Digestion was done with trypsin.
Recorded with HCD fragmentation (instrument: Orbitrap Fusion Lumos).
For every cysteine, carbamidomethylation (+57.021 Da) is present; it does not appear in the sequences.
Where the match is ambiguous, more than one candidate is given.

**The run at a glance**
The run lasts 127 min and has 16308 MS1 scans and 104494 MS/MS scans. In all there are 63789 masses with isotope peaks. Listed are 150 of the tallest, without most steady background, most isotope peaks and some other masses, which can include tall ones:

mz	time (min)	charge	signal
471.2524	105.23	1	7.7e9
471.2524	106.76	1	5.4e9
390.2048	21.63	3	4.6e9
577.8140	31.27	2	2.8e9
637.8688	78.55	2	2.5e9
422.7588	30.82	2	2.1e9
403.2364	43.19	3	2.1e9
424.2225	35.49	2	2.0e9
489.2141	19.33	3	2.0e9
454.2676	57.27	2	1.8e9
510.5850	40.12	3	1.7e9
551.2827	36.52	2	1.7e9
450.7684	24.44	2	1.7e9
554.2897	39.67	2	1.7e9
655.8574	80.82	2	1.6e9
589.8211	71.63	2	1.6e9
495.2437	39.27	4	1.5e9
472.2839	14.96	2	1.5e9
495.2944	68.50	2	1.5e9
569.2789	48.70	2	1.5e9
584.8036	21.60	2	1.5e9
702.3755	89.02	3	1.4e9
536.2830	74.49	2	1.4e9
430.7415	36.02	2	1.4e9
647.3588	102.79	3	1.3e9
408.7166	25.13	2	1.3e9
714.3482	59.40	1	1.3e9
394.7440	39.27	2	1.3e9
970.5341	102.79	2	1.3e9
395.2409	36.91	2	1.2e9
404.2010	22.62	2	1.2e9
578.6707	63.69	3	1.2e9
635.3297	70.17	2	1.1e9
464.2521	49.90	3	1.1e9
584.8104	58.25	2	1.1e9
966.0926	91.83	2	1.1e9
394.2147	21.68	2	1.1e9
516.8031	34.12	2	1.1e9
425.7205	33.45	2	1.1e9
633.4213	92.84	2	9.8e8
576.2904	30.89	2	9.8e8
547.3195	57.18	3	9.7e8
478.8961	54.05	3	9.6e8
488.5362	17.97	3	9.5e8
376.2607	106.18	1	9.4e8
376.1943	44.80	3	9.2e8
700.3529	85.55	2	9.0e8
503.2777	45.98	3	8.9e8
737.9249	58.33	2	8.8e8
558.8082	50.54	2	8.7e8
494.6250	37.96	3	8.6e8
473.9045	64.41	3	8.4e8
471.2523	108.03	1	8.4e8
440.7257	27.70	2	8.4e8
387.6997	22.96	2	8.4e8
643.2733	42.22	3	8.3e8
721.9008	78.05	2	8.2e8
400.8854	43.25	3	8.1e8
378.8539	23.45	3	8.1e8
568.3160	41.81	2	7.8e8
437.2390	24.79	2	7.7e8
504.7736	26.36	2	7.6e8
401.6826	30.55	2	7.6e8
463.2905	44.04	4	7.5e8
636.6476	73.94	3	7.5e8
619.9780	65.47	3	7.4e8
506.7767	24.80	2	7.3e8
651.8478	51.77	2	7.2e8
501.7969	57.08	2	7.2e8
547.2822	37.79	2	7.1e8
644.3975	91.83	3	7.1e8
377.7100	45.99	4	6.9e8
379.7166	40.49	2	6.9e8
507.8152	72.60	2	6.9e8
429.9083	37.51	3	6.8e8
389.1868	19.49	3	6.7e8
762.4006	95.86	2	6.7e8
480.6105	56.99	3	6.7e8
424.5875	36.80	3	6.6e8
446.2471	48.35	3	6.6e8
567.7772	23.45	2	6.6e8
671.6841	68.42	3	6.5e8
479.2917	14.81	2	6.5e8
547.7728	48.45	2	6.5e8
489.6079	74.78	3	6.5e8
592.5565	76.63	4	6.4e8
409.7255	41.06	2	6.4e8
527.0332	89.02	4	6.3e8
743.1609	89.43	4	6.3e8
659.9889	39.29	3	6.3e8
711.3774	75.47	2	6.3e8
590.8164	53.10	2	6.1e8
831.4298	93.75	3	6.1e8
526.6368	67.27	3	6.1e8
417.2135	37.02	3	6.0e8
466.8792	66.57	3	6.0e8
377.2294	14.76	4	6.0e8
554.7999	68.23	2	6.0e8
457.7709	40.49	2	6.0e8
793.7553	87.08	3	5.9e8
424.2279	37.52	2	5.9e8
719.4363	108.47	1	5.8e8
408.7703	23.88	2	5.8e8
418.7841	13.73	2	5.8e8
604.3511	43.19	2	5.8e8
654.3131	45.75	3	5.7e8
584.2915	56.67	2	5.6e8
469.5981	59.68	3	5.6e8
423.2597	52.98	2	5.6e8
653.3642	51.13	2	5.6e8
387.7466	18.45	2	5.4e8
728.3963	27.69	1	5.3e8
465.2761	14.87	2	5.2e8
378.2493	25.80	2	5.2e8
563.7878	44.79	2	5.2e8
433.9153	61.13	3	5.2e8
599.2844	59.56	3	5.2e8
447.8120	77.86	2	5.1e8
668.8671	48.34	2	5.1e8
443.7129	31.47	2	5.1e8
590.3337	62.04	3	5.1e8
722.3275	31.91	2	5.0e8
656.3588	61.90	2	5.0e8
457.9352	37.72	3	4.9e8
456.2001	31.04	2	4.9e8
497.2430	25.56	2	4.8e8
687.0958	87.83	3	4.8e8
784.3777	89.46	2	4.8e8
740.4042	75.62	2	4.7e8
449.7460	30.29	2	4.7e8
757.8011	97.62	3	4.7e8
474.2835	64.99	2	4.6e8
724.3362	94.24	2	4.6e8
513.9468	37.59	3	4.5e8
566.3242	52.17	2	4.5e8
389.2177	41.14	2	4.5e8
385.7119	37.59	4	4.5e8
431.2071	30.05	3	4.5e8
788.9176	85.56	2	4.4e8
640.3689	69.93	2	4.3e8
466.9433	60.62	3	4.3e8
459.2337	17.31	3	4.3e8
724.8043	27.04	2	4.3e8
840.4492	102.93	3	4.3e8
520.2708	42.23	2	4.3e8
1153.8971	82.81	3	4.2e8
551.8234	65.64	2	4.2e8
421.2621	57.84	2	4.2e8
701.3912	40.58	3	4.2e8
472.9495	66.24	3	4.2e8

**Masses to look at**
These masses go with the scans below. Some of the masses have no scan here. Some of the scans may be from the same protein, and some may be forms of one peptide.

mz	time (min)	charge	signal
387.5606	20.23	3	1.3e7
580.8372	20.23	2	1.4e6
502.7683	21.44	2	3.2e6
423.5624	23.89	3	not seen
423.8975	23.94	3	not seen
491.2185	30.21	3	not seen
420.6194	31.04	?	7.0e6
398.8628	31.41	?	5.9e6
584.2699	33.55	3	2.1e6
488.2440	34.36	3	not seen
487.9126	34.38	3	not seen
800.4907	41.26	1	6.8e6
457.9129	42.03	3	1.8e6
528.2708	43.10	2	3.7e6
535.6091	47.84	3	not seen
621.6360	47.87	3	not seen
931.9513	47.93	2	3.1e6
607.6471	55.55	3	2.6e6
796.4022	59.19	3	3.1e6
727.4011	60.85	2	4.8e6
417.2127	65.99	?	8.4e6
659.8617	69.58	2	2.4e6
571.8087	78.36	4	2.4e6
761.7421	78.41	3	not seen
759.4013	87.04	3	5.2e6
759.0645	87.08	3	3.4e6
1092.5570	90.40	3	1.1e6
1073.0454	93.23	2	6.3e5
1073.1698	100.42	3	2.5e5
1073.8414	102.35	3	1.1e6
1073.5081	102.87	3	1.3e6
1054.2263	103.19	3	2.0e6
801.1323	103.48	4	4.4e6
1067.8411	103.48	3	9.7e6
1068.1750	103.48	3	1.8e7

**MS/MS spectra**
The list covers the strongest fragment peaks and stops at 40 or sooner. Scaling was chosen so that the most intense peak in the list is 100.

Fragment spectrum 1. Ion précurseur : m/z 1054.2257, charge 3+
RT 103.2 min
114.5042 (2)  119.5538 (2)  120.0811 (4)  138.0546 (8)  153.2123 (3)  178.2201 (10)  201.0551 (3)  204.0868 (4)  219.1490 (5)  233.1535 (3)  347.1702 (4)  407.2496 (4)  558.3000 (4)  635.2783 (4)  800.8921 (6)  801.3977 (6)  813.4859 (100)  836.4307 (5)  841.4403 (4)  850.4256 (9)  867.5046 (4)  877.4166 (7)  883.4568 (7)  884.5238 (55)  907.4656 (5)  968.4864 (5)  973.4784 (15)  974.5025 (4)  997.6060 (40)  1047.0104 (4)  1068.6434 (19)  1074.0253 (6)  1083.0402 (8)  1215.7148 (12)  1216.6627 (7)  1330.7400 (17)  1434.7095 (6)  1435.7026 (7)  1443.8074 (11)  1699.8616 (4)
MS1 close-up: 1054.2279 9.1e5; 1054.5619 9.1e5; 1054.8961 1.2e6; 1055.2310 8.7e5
Marked peaks: y7 (813.4859), y7(2+) (407.2496), y8 (884.5238), y9 (997.6060), y10 (1068.6434), y11 (1215.7148), y12 (1330.7400), y13 (1443.8074), b5 (635.2783), b7 (877.4166), b12 (1434.7095), b17(2+) (973.4784), b18(2+) (1047.0104), y8-NH3 (867.5046), b14-H2O(2+) (800.8921), b15-H2O (1699.8616), b15-H2O(2+) (850.4256), b16-NH3(2+) (907.4656), b19-NH3(2+) (1074.0253), b26-NH3(2+) (1435.7026), a2 (219.1490), imm. F (120.0811), b14-H2O(2+) 13C (801.3977)
Best candidate: VFSDWLESVKENPSVIDFALAPITDLVR - 0.90

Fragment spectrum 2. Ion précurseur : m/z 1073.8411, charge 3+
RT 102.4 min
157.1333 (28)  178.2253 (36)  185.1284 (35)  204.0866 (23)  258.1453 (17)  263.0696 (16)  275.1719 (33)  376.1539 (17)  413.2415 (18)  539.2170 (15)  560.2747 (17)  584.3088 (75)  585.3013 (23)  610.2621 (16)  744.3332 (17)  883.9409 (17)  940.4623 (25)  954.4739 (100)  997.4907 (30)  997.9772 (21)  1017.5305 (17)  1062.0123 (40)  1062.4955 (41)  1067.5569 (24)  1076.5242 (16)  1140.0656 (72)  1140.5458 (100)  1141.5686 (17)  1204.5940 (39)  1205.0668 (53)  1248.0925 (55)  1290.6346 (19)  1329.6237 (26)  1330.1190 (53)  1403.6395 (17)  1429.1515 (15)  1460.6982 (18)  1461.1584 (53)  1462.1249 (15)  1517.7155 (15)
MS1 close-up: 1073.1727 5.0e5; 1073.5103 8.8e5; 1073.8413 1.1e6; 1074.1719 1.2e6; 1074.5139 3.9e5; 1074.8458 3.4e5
Marked peaks: y2 (275.1719), y5 (584.3088), y6 (744.3332), y8 (954.4739), y9 (1067.5569), y10 (1204.5940), y17(2+) (997.4907), y18(2+) (1062.0123), y20(2+) (1140.0656), y22(2+) (1248.0925), y23(2+) (1329.6237), b2 (185.1284), b4 (413.2415), b5 (560.2747), y2-NH3 (258.1453), a2 (157.1333), int DM(ox) (263.0696), int IDM(ox) (376.1539), int IDM(ox)Y (539.2170), y23(2+) 13C (1330.1190)
Best candidate: ALIDM(ox)YSEGVEDLGEMIMHLPLCPPDQK picked at isotope +2 - 0.90

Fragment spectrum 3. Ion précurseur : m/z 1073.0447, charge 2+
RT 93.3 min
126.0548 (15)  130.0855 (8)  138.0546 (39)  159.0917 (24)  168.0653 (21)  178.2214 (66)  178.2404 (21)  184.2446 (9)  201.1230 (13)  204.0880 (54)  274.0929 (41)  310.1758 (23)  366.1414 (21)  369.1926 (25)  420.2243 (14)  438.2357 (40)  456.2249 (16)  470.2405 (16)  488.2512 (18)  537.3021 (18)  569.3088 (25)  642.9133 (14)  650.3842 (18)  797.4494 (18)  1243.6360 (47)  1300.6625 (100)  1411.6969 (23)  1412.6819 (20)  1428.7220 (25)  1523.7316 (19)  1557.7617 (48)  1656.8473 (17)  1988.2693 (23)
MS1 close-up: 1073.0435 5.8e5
Marked peaks: y2 (310.1758), y3 (438.2357), y4 (537.3021), y5 (650.3842), y6 (797.4494), y10 (1243.6360), y11 (1300.6625), y12 (1428.7220), y13 (1557.7617), y14 (1656.8473), b2 (201.1230), b4 (488.2512), y1-NH3 (130.0855), y3-H2O (420.2243), y12-NH3 (1411.6969), b3-H2O (369.1926), b4-H2O (470.2405), b5-H2O (569.3088), imm. W (159.0917)
Best candidate: LSWTVEQGPFDSFLVQYK picked at isotope +1 - 0.99

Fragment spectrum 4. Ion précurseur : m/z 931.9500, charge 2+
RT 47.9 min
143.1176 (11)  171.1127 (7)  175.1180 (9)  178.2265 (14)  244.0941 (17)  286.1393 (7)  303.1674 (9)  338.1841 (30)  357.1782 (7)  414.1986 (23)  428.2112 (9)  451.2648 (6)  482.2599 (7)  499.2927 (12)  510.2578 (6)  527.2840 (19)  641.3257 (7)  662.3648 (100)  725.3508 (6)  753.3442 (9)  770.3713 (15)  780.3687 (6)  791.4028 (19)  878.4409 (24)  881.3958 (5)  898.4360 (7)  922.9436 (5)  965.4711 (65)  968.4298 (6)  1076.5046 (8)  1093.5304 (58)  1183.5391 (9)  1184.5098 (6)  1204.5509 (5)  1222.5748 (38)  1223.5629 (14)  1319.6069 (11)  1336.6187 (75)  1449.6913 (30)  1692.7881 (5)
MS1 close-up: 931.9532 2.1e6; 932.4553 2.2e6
Marked peaks: y1 (175.1180), y2 (338.1841), y3 (451.2648), y5 (662.3648), y6 (791.4028), y7 (878.4409), y8 (965.4711), y9 (1093.5304), y10 (1222.5748), y11 (1336.6187), y12 (1449.6913), y12(2+) (725.3508), y14 (1692.7881), b2 (171.1127), b3 (286.1393), b4 (414.1986), b5 (527.2840), b6 (641.3257), b7 (770.3713), b8 (898.4360), y9-NH3 (1076.5046), y10-H2O (1204.5509), y11-NH3 (1319.6069), y13-H2O(2+) (780.3687), b5-NH3 (510.2578), b7-NH3 (753.3442), b8-NH3 (881.3958), b9-NH3 (968.4298), b11-H2O (1183.5391), b11-NH3 (1184.5098), a2 (143.1176), a5 (499.2927), precursor-H2O(2+) (922.9436), int DQ (244.0941), int DQL (357.1782)
Best candidate: AVDQLNEQSSEPNIYR - 0.99

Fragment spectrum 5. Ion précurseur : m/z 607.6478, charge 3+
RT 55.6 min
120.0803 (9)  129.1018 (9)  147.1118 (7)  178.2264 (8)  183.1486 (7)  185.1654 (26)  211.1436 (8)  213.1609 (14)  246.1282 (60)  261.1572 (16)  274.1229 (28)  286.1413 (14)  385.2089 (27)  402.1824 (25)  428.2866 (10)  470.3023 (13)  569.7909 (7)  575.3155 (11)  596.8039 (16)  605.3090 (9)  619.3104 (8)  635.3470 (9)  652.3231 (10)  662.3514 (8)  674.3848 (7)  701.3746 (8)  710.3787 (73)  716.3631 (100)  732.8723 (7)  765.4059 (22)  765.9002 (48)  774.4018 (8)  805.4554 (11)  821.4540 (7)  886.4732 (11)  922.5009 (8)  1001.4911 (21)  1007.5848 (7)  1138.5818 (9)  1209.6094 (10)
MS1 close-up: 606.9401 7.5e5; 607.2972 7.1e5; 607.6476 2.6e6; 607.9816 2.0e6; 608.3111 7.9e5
Marked peaks: y1 (147.1118), y2 (261.1572), y5 (575.3155), y6 (674.3848), y7 (821.4540), y8 (922.5009), y10 (1138.5818), y10(2+) (569.7909), y11 (1209.6094), y11(2+) (605.3090), y13(2+) (710.3787), y14(2+) (774.4018), b2 (274.1229), b3 (402.1824), y1-H2O (129.1018), y11-NH3(2+) (596.8039), y13-H2O(2+) (701.3746), y14-H2O(2+) (765.4059), y14-NH3(2+) (765.9002), a2 (246.1282), int PL-CO (183.1486), int PL (211.1436), imm. F (120.0803)
Best candidate: CLQPLASETFVAKDNK - 0.99

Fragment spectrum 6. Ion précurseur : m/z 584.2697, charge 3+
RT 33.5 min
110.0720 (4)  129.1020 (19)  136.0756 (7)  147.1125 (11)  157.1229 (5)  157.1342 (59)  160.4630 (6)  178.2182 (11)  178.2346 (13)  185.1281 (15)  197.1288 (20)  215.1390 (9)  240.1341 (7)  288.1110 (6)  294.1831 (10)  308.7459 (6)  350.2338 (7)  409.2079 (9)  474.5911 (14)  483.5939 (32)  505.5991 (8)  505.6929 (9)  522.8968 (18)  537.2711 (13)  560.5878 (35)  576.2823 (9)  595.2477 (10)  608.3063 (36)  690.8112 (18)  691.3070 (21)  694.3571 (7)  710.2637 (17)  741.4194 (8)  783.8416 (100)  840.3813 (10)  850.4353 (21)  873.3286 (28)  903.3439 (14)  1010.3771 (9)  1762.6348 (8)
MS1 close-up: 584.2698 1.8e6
Marked peaks: y1 (147.1125), y5 (710.2637), y6 (873.3286), y7 (1010.3771), y7(2+) (505.6929), y10(2+) (690.8112), y12(2+) (783.8416), y12(3+) (522.8968), y13(2+) (840.3813), y13(3+) (560.5878), b2 (185.1281), b7 (741.4194), y1-H2O (129.1020), a2 (157.1342), imm. H (110.0720), imm. Y (136.0756), y10(2+) 13C (691.3070)
Best candidate: ALGEKELHYDCCQK - 0.99

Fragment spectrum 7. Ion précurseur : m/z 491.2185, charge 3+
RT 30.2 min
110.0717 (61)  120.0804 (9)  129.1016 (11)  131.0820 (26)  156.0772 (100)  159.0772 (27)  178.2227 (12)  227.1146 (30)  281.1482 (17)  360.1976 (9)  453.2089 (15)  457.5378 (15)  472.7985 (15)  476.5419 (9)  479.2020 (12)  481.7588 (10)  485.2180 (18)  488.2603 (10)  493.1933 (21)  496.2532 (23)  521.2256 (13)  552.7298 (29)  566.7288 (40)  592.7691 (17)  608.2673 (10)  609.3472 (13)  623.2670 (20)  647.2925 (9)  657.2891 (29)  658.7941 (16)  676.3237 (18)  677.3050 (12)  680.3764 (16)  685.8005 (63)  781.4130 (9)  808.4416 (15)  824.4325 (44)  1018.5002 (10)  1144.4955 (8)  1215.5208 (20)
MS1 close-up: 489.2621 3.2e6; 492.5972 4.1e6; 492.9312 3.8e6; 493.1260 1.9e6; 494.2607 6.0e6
Marked peaks: y1 (156.0772), y2 (227.1146), y5 (647.2925), y9(2+) (592.7691), y10(2+) (657.2891), y11(2+) (685.8005), y11(3+) (457.5378), b2 (159.0772), b8(2+) (493.1933), b9(2+) (566.7288), b10(2+) (623.2670), b11(2+) (658.7941), a2 (131.0820), precursor-H2O(3+) (485.2180), imm. H (110.0717), imm. F (120.0804)
Best candidate: TGEERHDCFLAH - 0.99

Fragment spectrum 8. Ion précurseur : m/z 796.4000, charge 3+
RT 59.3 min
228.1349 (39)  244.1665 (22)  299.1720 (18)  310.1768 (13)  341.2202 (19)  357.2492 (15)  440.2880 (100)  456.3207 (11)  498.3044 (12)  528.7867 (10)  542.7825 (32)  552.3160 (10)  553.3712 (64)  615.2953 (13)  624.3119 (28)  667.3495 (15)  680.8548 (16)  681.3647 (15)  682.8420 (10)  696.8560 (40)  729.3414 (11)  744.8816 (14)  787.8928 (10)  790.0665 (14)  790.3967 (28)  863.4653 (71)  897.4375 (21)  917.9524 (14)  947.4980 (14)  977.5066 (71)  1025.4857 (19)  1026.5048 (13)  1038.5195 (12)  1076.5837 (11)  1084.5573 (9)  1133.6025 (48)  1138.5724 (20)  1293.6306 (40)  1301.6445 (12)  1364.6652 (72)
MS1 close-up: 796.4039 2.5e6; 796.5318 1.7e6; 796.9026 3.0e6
Marked peaks: y2 (310.1768), y9 (897.4375), y10 (1025.4857), y11 (1138.5724), y12 (1301.6445), b4 (498.3044), b8 (947.4980), b9 (1084.5573), b9(2+) (542.7825), b10(2+) (624.3119), b11(2+) (680.8548), b12(2+) (744.8816), b19(2+) (1038.5195), precursor-NH3(3+) (790.0665), int LGG (228.1349), precursor-NH3(3+) 13C (790.3967)
Best candidate: RLIDQYGTHYLQSGSLGGEYK picked at isotope +2 - 0.90

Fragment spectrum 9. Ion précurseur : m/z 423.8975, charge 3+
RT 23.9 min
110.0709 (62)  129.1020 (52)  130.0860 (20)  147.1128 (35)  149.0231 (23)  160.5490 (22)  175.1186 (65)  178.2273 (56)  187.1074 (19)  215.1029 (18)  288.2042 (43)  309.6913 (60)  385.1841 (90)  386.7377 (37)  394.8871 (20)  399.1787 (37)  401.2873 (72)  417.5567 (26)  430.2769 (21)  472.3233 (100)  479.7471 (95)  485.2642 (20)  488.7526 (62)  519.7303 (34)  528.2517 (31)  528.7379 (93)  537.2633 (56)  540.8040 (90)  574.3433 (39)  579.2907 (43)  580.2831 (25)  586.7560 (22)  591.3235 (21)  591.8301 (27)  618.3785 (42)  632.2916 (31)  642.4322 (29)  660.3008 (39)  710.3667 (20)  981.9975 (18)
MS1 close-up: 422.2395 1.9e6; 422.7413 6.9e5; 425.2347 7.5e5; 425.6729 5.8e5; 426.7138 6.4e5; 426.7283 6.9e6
Marked peaks: y1 (175.1186), y2 (288.2042), y3 (401.2873), y4 (472.3233), y9(2+) (540.8040), y10(2+) (591.3235), b6 (660.3008), b7(2+) (399.1787), b4-NH3 (385.1841), precursor-H2O(3+) (417.5567), imm. H (110.0709), y10(2+) 13C (591.8301)
Best candidate: STGREEHAILR picked at isotope +1 - 0.99

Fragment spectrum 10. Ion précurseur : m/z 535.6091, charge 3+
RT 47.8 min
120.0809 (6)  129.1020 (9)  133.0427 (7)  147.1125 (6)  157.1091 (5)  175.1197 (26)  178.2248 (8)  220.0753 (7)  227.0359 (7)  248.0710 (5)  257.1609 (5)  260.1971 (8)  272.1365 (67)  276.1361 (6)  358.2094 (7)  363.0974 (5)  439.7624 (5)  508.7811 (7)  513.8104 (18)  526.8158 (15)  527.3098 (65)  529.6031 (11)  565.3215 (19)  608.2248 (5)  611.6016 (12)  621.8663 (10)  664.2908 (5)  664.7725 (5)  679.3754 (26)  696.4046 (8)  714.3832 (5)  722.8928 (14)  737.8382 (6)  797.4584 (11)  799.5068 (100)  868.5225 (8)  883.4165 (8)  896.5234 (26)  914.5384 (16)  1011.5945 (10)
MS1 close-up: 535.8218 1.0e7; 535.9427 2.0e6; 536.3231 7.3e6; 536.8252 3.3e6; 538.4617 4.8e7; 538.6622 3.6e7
Marked peaks: y1 (147.1125), y8(2+) (508.7811), y9(2+) (565.3215), y10(2+) (621.8663), y11(2+) (679.3754), y12(2+) (722.8928), b2 (248.0710), b3 (363.0974), y1-H2O (129.1020), y12-NH3(2+) (714.3832), a1 (133.0427), a2 (220.0753), precursor-H2O(3+) (529.6031)
Best candidate: CSDILNEIKDRNK - 0.99

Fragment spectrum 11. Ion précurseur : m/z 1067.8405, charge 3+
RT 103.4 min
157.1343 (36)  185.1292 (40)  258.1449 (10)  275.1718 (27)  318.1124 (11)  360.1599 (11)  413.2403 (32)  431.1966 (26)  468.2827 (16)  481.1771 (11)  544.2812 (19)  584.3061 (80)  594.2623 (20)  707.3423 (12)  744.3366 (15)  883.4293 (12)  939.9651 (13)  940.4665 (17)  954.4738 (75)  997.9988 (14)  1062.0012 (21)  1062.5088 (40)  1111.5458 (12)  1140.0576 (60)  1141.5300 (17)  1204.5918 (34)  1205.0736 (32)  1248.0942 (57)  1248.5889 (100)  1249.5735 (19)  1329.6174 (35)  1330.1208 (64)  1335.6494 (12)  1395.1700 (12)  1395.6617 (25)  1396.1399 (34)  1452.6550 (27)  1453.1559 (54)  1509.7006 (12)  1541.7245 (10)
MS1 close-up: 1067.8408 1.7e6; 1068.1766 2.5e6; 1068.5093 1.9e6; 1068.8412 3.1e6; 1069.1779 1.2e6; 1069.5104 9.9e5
Marked peaks: y2 (275.1718), y5 (584.3061), y6 (744.3366), y8 (954.4738), y11 (1335.6494), y15(2+) (883.4293), y16(2+) (939.9651), y18(2+) (1062.0012), y19(2+) (1111.5458), y20(2+) (1140.0576), y22(2+) (1248.0942), y23(2+) (1329.6174), y25(2+) (1452.6550), b2 (185.1292), b4 (413.2403), b5 (544.2812), b6 (707.3423), y2-NH3 (258.1449), a2 (157.1343), int GEM (318.1124), int IDM (360.1599), int LGEM (431.1966), y16(2+) 13C (940.4665), y18(2+) 13C (1062.5088), y22(2+) 13C (1248.5889), y23(2+) 13C (1330.1208), y25(2+) 13C (1453.1559)
Best candidate: ALIDMYSEGVEDLGEMIMHLPLCPPDQK - 0.99

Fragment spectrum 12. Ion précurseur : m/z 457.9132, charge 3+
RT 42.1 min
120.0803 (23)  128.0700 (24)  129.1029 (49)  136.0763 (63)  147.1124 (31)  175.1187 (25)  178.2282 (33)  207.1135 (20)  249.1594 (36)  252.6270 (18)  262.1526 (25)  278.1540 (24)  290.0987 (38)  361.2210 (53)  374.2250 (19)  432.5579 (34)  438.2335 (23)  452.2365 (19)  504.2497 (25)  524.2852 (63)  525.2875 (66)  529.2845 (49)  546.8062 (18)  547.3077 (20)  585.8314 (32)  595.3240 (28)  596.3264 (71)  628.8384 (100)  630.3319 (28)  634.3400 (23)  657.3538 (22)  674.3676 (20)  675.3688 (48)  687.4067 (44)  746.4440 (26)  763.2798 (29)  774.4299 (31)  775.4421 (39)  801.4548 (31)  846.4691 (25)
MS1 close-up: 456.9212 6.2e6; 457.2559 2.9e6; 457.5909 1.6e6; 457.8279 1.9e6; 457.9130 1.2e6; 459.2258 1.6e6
Marked peaks: y1 (147.1124), y2 (278.1540), y4 (504.2497), y4(2+) (252.6270), y8(2+) (529.2845), y9(2+) (585.8314), y1-H2O (129.1029), precursor-NH3(3+) (452.2365), imm. F (120.0803)
Best candidate: NSLFIRHPEMK - 0.99
Looks chimeric with: LYRPGSVAYVSR [z=3] - y1 (175.1187), y2 (262.1526), y3 (361.2210), y4 (524.2852), y5 (595.3240), b6 (674.3676)

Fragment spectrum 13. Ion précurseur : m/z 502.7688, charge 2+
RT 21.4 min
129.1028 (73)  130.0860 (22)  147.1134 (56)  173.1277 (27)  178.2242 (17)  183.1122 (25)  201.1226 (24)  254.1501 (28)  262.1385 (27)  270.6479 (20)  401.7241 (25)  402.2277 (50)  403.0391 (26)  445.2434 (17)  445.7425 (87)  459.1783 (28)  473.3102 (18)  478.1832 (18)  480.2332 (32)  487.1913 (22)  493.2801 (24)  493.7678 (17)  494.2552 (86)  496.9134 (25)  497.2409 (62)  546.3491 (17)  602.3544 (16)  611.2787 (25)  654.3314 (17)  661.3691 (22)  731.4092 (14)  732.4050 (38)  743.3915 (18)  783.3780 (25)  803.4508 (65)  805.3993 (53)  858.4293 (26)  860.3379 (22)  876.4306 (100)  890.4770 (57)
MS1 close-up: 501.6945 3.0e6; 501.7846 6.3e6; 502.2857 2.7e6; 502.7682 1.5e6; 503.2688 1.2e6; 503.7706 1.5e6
Marked peaks: y1 (147.1134), y2 (262.1385), y7 (805.3993), y8 (876.4306), b7 (743.3915), b8 (858.4293), y1-H2O (129.1028), y1-NH3 (130.0860), b2-NH3 (183.1122), precursor-H2O(2+) (493.7678), precursor-NH3(2+) (494.2552)
Best candidate: KASDELVDK - 0.99

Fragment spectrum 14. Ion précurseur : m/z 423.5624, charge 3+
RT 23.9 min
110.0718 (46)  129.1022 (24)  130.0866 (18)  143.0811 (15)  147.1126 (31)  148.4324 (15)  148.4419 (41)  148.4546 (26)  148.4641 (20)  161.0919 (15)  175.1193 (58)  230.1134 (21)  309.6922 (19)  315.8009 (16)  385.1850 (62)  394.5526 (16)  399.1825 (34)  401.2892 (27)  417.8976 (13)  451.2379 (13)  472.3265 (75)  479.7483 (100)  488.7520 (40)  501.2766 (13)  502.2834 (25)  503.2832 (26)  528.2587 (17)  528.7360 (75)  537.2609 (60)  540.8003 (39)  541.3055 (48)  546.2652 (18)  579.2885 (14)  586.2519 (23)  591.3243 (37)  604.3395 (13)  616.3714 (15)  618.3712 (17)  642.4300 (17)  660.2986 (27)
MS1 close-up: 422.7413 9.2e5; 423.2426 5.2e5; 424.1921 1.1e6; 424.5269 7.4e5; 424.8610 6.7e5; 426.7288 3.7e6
Marked peaks: y1 (175.1193), y3 (401.2892), y4 (472.3265), y9(2+) (540.8003), y10(2+) (591.3243), y10(3+) (394.5526), b6 (660.2986), b7(2+) (399.1825), y8-H2O(2+) (503.2832), b4-NH3 (385.1850), a2 (161.0919), imm. H (110.0718), y9(2+) 13C (541.3055)
Best candidate: STGREEHAILR - 0.99

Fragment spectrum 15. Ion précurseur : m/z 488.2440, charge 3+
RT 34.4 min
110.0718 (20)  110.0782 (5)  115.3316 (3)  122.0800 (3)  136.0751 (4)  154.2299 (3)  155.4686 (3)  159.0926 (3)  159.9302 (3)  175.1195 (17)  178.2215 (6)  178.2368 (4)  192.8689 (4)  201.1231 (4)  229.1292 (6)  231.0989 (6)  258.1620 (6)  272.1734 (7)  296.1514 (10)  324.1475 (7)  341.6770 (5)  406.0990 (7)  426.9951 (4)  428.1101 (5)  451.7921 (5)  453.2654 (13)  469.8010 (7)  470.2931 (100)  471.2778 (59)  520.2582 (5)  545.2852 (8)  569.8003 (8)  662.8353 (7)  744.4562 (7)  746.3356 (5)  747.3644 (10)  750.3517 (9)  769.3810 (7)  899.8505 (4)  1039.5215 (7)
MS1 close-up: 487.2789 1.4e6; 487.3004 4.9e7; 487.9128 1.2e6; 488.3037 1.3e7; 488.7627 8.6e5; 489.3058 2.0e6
Marked peaks: y1 (175.1195), y2 (272.1734), y4 (545.2852), y5(2+) (341.6770), y6 (769.3810), y9 (1039.5215), y9(2+) (520.2582), y10(2+) (569.8003), y11(2+) (662.8353), b2 (324.1475), a2 (296.1514), imm. H (110.0718), imm. W (159.0926)
Best candidate: HWVAAQSHCLPR picked at isotope +1 - 0.90

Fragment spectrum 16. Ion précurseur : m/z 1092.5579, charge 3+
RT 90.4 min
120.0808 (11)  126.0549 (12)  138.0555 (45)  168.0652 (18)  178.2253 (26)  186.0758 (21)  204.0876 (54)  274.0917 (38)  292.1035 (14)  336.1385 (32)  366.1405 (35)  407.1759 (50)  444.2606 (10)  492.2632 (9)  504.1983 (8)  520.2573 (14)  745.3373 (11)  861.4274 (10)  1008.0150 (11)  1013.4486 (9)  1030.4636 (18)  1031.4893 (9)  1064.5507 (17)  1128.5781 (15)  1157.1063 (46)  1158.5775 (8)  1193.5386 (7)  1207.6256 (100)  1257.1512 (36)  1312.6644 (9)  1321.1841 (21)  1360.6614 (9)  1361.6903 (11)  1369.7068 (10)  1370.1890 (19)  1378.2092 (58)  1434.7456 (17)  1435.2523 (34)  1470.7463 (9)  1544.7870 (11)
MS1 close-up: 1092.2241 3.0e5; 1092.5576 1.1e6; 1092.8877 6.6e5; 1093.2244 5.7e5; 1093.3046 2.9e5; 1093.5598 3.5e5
Marked peaks: y17(2+) (1008.0150), y18(2+) (1064.5507), y19(2+) (1128.5781), y20(2+) (1157.1063), y21(2+) (1207.6256), y22(2+) (1257.1512), y23(2+) (1321.1841), y24(2+) (1378.2092), y25(2+) (1434.7456), b3 (336.1385), b4 (407.1759), b5 (520.2573), b8 (861.4274), b13 (1361.6903), y23-NH3(2+) (1312.6644), y24-NH3(2+) (1369.7068), b7-NH3 (745.3373), a5 (492.2632), imm. F (120.0808), y25(2+) 13C (1435.2523)
Best candidate: GMFAINQVTGQLTTASVIDREEQSFYQLK picked at isotope +1 - 0.90

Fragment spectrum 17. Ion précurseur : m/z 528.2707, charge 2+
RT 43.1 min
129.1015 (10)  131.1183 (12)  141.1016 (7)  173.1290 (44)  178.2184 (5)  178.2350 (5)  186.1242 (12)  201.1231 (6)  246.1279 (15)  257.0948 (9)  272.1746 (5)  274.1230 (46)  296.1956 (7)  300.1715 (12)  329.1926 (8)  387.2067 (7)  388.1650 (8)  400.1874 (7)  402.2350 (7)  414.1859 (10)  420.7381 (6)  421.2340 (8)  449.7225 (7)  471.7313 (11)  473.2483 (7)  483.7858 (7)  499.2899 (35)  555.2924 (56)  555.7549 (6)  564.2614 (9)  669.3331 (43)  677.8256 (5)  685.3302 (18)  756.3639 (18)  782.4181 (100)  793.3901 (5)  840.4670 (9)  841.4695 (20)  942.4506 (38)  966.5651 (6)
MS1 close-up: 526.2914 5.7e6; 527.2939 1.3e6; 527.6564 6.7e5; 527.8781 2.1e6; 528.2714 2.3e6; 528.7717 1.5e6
Marked peaks: y2 (272.1746), y3 (329.1926), y5 (555.2924), y6 (669.3331), y7 (782.4181), y8 (942.4506), y8(2+) (471.7313), b2 (274.1230), b3 (387.2067), a2 (246.1279), int CLN (388.1650)
Best candidate: ICLNPEGPR - 0.99

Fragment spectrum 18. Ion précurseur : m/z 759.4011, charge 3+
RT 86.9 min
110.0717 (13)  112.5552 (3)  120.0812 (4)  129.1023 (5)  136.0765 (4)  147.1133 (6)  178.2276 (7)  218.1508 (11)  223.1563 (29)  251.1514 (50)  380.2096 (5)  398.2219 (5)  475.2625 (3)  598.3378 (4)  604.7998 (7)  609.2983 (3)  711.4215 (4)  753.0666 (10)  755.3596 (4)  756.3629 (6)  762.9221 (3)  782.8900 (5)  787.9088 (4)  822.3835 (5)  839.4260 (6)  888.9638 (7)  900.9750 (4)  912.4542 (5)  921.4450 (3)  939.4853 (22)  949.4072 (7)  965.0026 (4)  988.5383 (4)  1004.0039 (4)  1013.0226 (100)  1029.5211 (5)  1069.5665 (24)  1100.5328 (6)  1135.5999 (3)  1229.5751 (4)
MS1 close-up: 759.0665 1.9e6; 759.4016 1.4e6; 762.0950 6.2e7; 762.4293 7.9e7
Marked peaks: y1 (147.1133), y2 (218.1508), y10(2+) (604.7998), y13(2+) (782.8900), y14(2+) (839.4260), y15(2+) (888.9638), y16(2+) (939.4853), y17(2+) (1013.0226), y18(2+) (1069.5665), b2 (251.1514), b3 (398.2219), b5 (598.3378), b6 (711.4215), b13(2+) (762.9221), b15(2+) (900.9750), b16(2+) (965.0026), b17(2+) (1029.5211), y1-H2O (129.1023), b3-H2O (380.2096), a2 (223.1563), precursor-H2O(3+) (753.0666), imm. H (110.0717), imm. F (120.0812)
Best candidate: HLFTVLVQETREAFEQEAK picked at isotope +1 - 0.99

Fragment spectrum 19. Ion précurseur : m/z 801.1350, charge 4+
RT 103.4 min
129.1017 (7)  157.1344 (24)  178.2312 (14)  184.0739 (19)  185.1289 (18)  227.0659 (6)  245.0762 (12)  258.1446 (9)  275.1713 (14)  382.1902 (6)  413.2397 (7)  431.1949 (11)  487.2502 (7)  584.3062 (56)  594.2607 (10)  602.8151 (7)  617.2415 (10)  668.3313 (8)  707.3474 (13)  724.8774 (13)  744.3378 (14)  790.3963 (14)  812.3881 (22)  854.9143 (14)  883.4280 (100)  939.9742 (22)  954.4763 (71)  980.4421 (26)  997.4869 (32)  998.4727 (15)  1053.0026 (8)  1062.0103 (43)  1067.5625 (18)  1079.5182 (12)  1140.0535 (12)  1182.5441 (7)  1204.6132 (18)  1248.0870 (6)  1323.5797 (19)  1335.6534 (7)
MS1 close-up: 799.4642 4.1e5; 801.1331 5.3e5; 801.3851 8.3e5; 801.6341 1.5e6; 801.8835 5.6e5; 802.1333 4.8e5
The same neutral mass as scan 11, at another charge and at about the same time. The peaks in common include scan 11's y6, y8, y11, y15(2+), y16(2+), y18(2+), y20(2+) and y22(2+).
Marked peaks: y2 (275.1713), y4 (487.2502), y5 (584.3062), y6 (744.3378), y8 (954.4763), y9 (1067.5625), y10 (1204.6132), y10(2+) (602.8151), y11 (1335.6534), y11(2+) (668.3313), y12(2+) (724.8774), y13(2+) (790.3963), y14(2+) (854.9143), y15(2+) (883.4280), y16(2+) (939.9742), y17(2+) (997.4869), y18(2+) (1062.0103), y20(2+) (1140.0535), y22(2+) (1248.0870), b2 (185.1289), b4 (413.2397), b6 (707.3474), b9 (980.4421), b10 (1079.5182), b12 (1323.5797), y1-H2O (129.1017), y2-NH3 (258.1446), y18-H2O(2+) (1053.0026), a2 (157.1344), int ED-H2O (227.0659), int ED (245.0762), int IMH (382.1902), int LGEM (431.1949)
Best candidate: ALIDMYSEGVEDLGEMIMHLPLCPPDQK - 0.99

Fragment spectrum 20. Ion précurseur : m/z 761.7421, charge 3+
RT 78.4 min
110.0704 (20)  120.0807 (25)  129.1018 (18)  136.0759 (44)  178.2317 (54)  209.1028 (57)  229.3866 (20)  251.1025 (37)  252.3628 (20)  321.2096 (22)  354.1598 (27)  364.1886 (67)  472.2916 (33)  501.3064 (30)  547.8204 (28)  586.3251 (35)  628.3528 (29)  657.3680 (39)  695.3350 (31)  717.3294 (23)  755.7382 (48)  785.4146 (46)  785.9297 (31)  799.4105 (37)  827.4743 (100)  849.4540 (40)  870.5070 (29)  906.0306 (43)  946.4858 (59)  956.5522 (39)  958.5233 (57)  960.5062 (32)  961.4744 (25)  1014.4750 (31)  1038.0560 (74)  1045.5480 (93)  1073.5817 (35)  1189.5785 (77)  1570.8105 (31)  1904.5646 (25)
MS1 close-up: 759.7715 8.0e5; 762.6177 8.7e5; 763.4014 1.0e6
Marked peaks: y7 (799.4105), y8 (946.4858), y10 (1189.5785), y14(2+) (785.4146), y15(2+) (849.4540), y18(2+) (1038.0560), y19(2+) (1073.5817), b2 (209.1028), b10(2+) (547.8204), b3-H2O (354.1598), precursor-H2O(3+) (755.7382), imm. H (110.0704), imm. F (120.0807), imm. Y (136.0759)
Best candidate: HAYTIKPALVGWFGHELSTR - 0.90

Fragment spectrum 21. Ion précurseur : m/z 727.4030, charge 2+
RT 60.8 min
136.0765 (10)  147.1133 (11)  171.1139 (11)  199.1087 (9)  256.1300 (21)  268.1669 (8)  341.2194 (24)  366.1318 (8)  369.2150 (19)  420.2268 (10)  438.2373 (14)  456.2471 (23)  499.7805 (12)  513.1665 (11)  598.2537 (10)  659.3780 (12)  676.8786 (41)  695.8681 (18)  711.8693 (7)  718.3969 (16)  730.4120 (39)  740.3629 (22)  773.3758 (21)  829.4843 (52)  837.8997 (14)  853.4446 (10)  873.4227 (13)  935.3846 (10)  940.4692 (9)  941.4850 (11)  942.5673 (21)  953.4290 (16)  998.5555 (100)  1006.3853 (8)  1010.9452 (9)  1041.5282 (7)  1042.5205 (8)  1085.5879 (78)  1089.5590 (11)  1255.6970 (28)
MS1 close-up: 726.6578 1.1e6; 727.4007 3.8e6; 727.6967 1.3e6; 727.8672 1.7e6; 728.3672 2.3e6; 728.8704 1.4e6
Marked peaks: y1 (147.1133), y9 (998.5555), y9(2+) (499.7805), y10 (1085.5879), y12 (1255.6970), y13(2+) (676.8786), b2 (199.1087), b3 (256.1300), b4 (369.2150), b5 (456.2471), b5-H2O (438.2373), a2 (171.1139), a4 (341.2194), precursor-H2O(2+) (718.3969), int PGL (268.1669)
Best candidate: TPGLSPAEEQLALK - 0.90
Looks chimeric with: YSDM(ox)IVAAIQAEK [z=2] - b3 (366.1318), b4 (513.1665), y6 (659.3780), y7 (730.4120), y8 (829.4843), y9 (942.5673)

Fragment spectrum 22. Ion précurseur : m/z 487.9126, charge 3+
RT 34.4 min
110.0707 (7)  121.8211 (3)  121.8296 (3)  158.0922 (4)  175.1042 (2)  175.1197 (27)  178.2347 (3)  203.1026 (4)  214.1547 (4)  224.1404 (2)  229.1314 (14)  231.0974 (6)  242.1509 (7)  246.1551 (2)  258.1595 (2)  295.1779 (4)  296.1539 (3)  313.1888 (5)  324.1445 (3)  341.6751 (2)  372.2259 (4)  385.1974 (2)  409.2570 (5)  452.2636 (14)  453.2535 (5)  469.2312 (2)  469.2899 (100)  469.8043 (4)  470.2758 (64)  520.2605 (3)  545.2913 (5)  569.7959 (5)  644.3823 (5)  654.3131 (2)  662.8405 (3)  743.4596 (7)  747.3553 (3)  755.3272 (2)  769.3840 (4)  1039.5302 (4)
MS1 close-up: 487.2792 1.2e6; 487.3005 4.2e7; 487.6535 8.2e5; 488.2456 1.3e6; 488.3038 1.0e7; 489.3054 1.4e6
Marked peaks: y1 (175.1197), y4 (545.2913), y5(2+) (341.6751), y6 (769.3840), y6(2+) (385.1974), y9 (1039.5302), y9(2+) (520.2605), y10(2+) (569.7959), y11(2+) (662.8405), b2 (324.1445), y1-NH3 (158.0922), y11-NH3(2+) (654.3131), b3-H2O(2+) (203.1026), a2 (296.1539), int VAA (242.1509), imm. H (110.0707)
Best candidate: HWVAAQSHCLPR - 0.99

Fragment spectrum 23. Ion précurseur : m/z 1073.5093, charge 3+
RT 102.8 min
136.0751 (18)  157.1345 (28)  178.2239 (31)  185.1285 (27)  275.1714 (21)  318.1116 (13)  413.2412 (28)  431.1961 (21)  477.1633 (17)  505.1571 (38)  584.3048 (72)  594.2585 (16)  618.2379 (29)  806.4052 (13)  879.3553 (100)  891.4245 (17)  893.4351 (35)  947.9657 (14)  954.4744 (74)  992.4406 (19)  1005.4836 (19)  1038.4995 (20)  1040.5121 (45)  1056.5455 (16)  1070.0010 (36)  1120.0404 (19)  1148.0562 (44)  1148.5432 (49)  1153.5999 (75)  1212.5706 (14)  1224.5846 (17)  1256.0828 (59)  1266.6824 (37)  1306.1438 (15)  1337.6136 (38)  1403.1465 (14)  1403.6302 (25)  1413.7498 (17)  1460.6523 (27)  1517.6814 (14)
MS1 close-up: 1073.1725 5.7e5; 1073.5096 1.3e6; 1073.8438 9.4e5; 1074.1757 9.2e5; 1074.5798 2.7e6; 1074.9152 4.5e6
Marked peaks: y2 (275.1714), y5 (584.3048), y8 (954.4744), y15(2+) (891.4245), y16(2+) (947.9657), y17(2+) (1005.4836), y18(2+) (1070.0010), y20(2+) (1148.0562), y21(2+) (1212.5706), y22(2+) (1256.0828), y23(2+) (1337.6136), y24(2+) (1403.1465), y25(2+) (1460.6523), b2 (185.1285), b4 (413.2412), a2 (157.1345), int GEM (318.1116), int LGEM (431.1961), imm. Y (136.0751)
Best candidate: ALIDMYSEGVEDLGEMIM(ox)HLPLCPPDQK picked at isotope +1 - 0.65 / ALIDMYSEGVEDLGEM(ox)IMHLPLCPPDQK picked at isotope +1 - 0.35
The peaks do not settle the modification site.

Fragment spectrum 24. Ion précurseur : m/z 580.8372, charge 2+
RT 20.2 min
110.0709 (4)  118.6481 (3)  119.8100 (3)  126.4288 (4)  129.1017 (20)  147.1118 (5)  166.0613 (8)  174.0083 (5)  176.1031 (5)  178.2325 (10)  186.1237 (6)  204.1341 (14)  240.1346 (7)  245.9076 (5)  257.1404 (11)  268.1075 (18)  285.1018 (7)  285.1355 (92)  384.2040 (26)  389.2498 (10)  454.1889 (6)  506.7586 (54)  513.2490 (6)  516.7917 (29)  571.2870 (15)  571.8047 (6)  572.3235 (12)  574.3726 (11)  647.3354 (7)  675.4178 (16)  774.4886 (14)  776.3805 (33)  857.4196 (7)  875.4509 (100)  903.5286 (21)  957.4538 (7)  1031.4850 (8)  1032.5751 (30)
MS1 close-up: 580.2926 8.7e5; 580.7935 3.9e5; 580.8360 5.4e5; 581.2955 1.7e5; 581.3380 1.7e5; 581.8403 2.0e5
Marked peaks: y1 (147.1118), y5 (574.3726), y6 (675.4178), y7 (774.4886), y8 (903.5286), y9 (1032.5751), y9(2+) (516.7917), y1-H2O (129.1017), b2-H2O (240.1346), precursor-NH3(2+) (572.3235)
Best candidate: KEEVTGTLRK - 0.99
Looks chimeric with: FHVEEEGKGK [z=2] - y2 (204.1341), b2 (285.1355), b3 (384.2040), b4 (513.2490), y6 (647.3354), y7 (776.3805), y8 (875.4509)

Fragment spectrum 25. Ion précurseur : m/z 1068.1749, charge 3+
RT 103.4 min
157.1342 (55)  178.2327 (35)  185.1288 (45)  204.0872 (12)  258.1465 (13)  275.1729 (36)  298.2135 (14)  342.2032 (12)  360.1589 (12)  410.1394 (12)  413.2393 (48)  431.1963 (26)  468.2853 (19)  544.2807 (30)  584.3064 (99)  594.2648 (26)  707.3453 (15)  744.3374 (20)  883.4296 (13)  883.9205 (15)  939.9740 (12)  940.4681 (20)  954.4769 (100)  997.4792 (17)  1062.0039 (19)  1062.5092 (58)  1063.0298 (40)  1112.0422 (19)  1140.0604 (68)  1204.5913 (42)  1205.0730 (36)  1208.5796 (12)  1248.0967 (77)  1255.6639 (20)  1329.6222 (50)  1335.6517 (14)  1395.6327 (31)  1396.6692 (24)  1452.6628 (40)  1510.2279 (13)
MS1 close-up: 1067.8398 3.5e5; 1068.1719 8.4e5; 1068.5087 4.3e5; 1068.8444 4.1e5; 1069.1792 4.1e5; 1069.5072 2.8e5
Marked peaks: y2 (275.1729), y5 (584.3064), y6 (744.3374), y8 (954.4769), y11 (1335.6517), y15(2+) (883.4296), y16(2+) (939.9740), y17(2+) (997.4792), y18(2+) (1062.0039), y20(2+) (1140.0604), y22(2+) (1248.0967), y23(2+) (1329.6222), y25(2+) (1452.6628), b2 (185.1288), b3 (298.2135), b4 (413.2393), b5 (544.2807), b6 (707.3453), y2-NH3 (258.1465), a2 (157.1342), int LID (342.2032), int IDM (360.1589), int DMY (410.1394), int LGEM (431.1963), y16(2+) 13C (940.4681), y18(2+) 13C (1062.5092)
Best candidate: ALIDMYSEGVEDLGEMIMHLPLCPPDQK picked at isotope +1 - 0.99

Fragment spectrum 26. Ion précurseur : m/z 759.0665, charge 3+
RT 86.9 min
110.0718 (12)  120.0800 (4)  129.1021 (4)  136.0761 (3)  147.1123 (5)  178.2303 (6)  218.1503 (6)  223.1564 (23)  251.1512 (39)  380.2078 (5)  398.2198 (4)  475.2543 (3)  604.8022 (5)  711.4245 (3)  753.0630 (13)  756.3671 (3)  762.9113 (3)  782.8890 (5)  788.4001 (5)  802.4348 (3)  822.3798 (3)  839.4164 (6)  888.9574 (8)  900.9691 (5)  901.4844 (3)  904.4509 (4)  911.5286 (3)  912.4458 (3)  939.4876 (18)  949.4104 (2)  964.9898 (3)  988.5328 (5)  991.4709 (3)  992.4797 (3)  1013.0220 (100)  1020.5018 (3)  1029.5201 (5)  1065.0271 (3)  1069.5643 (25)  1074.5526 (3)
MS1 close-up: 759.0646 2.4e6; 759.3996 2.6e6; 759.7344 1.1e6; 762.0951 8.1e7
Marked peaks: y1 (147.1123), y2 (218.1503), y4 (475.2543), y10(2+) (604.8022), y13(2+) (782.8890), y14(2+) (839.4164), y15(2+) (888.9574), y16(2+) (939.4876), y17(2+) (1013.0220), y18(2+) (1069.5643), b2 (251.1512), b3 (398.2198), b6 (711.4245), b13(2+) (762.9113), b15(2+) (900.9691), b16(2+) (964.9898), b17(2+) (1029.5201), b18(2+) (1065.0271), y1-H2O (129.1021), b3-H2O (380.2078), b17-H2O(2+) (1020.5018), a2 (223.1564), precursor-H2O(3+) (753.0630), imm. H (110.0718), imm. F (120.0800)
Best candidate: HLFTVLVQETREAFEQEAK - 0.99

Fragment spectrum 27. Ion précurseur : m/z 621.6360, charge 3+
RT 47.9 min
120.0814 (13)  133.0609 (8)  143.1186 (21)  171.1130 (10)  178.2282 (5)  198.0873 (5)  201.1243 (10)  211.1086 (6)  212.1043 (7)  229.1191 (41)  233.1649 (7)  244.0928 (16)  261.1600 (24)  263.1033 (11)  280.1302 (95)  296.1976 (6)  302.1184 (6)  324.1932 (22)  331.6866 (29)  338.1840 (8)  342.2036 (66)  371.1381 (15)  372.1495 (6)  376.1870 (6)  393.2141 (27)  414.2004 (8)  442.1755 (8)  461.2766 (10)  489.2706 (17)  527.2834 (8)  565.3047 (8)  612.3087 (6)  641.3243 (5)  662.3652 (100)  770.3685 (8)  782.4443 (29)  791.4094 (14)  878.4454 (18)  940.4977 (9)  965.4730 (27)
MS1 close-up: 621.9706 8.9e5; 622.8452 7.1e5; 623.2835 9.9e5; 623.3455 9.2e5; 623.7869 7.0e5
The same neutral mass as scan 4, in a different charge state and at about the same time. Recurring here: that scan's b5, b6, b7, y2, y5, y6, y7 and y8.
Marked peaks: y2 (338.1840), y4 (565.3047), y5 (662.3652), y5(2+) (331.6866), y6 (791.4094), y7 (878.4454), y8 (965.4730), b2 (171.1130), b4 (414.2004), b5 (527.2834), b6 (641.3243), b7 (770.3685), a2 (143.1186)
Best candidate: AVDQLNEQSSEPNIYR - 0.99

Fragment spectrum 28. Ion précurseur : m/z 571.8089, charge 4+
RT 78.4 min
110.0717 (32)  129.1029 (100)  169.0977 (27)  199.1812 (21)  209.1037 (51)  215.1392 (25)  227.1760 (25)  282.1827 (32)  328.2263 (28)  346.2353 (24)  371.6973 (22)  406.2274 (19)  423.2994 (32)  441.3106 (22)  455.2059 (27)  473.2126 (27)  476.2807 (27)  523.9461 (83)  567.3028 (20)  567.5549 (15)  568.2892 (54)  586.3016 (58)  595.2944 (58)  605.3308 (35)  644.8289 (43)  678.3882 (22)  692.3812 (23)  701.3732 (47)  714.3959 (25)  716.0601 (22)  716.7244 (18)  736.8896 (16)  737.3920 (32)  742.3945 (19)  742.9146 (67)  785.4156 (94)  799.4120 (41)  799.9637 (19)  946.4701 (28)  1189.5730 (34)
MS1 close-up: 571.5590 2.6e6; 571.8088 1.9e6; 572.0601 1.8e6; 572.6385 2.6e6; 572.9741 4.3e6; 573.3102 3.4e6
Marked peaks: y4 (476.2807), y5 (605.3308), y6 (742.3945), y6(2+) (371.6973), y7 (799.4120), y8 (946.4701), y10 (1189.5730), y10(2+) (595.2944), y11(2+) (644.8289), y12(2+) (701.3732), y13(2+) (736.8896), y14(2+) (785.4156), y14(3+) (523.9461), y18(3+) (692.3812), y19(3+) (716.0601), b2 (209.1037), b4 (473.2126), b5 (586.3016), b6 (714.3959), b7(2+) (406.2274), b13(2+) (742.9146), b4-H2O (455.2059), b5-H2O (568.2892), precursor-NH3(4+) (567.3028), int PA (169.0977), int TI (215.1392), int PAL (282.1827), imm. H (110.0717), precursor-NH3(4+) 13C (567.5549), y13(2+) 13C (737.3920)
Best candidate: HAYTIKPALVGWFGHELSTR picked at isotope +1 - 0.99

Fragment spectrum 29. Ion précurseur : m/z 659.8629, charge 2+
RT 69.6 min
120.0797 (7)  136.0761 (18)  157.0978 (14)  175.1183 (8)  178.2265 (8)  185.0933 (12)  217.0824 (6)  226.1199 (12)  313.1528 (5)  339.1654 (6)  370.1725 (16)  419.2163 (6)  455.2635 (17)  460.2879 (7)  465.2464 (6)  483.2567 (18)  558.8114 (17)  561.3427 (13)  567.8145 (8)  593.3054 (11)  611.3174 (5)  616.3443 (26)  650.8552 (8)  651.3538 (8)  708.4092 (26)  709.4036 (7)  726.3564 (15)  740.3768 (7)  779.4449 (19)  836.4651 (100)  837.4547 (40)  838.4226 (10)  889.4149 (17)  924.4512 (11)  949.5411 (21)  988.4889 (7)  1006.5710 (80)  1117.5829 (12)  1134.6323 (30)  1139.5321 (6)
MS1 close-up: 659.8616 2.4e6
Marked peaks: y1 (175.1183), y4 (460.2879), y5 (561.3427), y6 (708.4092), y7 (779.4449), y8 (836.4651), y9 (949.5411), y10 (1006.5710), y11 (1134.6323), y11(2+) (567.8145), y12(2+) (616.3443), b2 (185.0933), b3 (313.1528), b4 (370.1725), b5 (483.2567), b7 (611.3174), y11-H2O(2+) (558.8114), b5-H2O (465.2464), b7-H2O (593.3054), b8-H2O (740.3768), a2 (157.0978), a5 (455.2635), precursor-H2O(2+) (650.8552), precursor-NH3(2+) (651.3538), int PQ (226.1199), imm. F (120.0797)
Best candidate: SPQGLGAFTSVVR - 0.99

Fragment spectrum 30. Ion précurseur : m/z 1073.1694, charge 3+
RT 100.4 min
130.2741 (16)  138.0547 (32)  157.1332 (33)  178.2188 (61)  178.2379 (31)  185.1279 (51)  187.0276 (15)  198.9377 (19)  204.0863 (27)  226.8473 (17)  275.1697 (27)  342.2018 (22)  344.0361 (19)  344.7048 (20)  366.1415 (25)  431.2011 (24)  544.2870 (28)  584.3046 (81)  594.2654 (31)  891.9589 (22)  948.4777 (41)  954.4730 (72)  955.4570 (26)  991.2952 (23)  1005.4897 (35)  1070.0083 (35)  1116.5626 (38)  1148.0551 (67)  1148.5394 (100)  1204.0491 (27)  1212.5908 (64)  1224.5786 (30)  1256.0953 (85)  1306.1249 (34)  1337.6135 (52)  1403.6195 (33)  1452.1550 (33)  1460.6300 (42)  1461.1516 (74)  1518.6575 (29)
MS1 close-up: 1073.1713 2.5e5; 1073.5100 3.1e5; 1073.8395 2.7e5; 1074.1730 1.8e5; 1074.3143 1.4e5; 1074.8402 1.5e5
Relative to scan 19, this peptide measures about 15.98 Da heavier. Shared peaks include scan 19's b2, y2, y5 and y8. Shifted by that mass, divided by the ion's charge: that scan's y17(2+) to 1005.4897, y18(2+) to 1070.0083, y20(2+) to 1148.0551, y22(2+) to 1256.0953.
Marked peaks: y2 (275.1697), y5 (584.3046), y8 (954.4730), y17(2+) (1005.4897), y18(2+) (1070.0083), y20(2+) (1148.0551), y22(2+) (1256.0953), y23(2+) (1337.6135), y25(2+) (1460.6300), b2 (185.1279), b5 (544.2870), y21-NH3(2+) (1204.0491), y25-NH3(2+) (1452.1550), a2 (157.1332), int LID (342.2018)
Best candidate: ALIDMYSEGVEDLGEMIM(ox)HLPLCPPDQK - 0.60 / ALIDMYSEGVEDLGEM(ox)IMHLPLCPPDQK - 0.30
The peaks do not settle the modification site.

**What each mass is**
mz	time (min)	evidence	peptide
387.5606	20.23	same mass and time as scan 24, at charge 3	KEEVTGTLRK
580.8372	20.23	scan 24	KEEVTGTLRK
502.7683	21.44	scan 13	KASDELVDK
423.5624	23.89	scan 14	STGREEHAILR
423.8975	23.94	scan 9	STGREEHAILR picked at isotope +1
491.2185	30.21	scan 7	TGEERHDCFLAH
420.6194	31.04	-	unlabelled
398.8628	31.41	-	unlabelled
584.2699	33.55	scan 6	ALGEKELHYDCCQK
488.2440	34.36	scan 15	HWVAAQSHCLPR picked at isotope +1
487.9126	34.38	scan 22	HWVAAQSHCLPR
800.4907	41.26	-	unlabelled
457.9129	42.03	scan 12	NSLFIRHPEMK
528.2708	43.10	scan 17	ICLNPEGPR
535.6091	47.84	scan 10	CSDILNEIKDRNK
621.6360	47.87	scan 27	AVDQLNEQSSEPNIYR
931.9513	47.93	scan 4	AVDQLNEQSSEPNIYR
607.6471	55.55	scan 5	CLQPLASETFVAKDNK
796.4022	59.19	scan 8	RLIDQYGTHYLQSGSLGGEYK picked at isotope +2
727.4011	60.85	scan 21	TPGLSPAEEQLALK
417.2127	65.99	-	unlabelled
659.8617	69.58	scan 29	SPQGLGAFTSVVR
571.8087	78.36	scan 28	HAYTIKPALVGWFGHELSTR picked at isotope +1
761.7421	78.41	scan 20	HAYTIKPALVGWFGHELSTR
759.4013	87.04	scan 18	HLFTVLVQETREAFEQEAK picked at isotope +1
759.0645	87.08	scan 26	HLFTVLVQETREAFEQEAK
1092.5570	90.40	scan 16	GMFAINQVTGQLTTASVIDREEQSFYQLK picked at isotope +1
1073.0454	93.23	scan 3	LSWTVEQGPFDSFLVQYK picked at isotope +1
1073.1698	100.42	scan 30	ALIDMYSEGVEDLGEMIM(ox)HLPLCPPDQK (site uncertain)
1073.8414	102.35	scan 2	ALIDM(ox)YSEGVEDLGEMIMHLPLCPPDQK picked at isotope +2
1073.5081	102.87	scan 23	ALIDMYSEGVEDLGEMIM(ox)HLPLCPPDQK picked at isotope +1 (site uncertain)
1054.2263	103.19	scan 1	VFSDWLESVKENPSVIDFALAPITDLVR
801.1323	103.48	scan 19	ALIDMYSEGVEDLGEMIMHLPLCPPDQK
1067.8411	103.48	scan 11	ALIDMYSEGVEDLGEMIMHLPLCPPDQK
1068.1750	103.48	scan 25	ALIDMYSEGVEDLGEMIMHLPLCPPDQK picked at isotope +1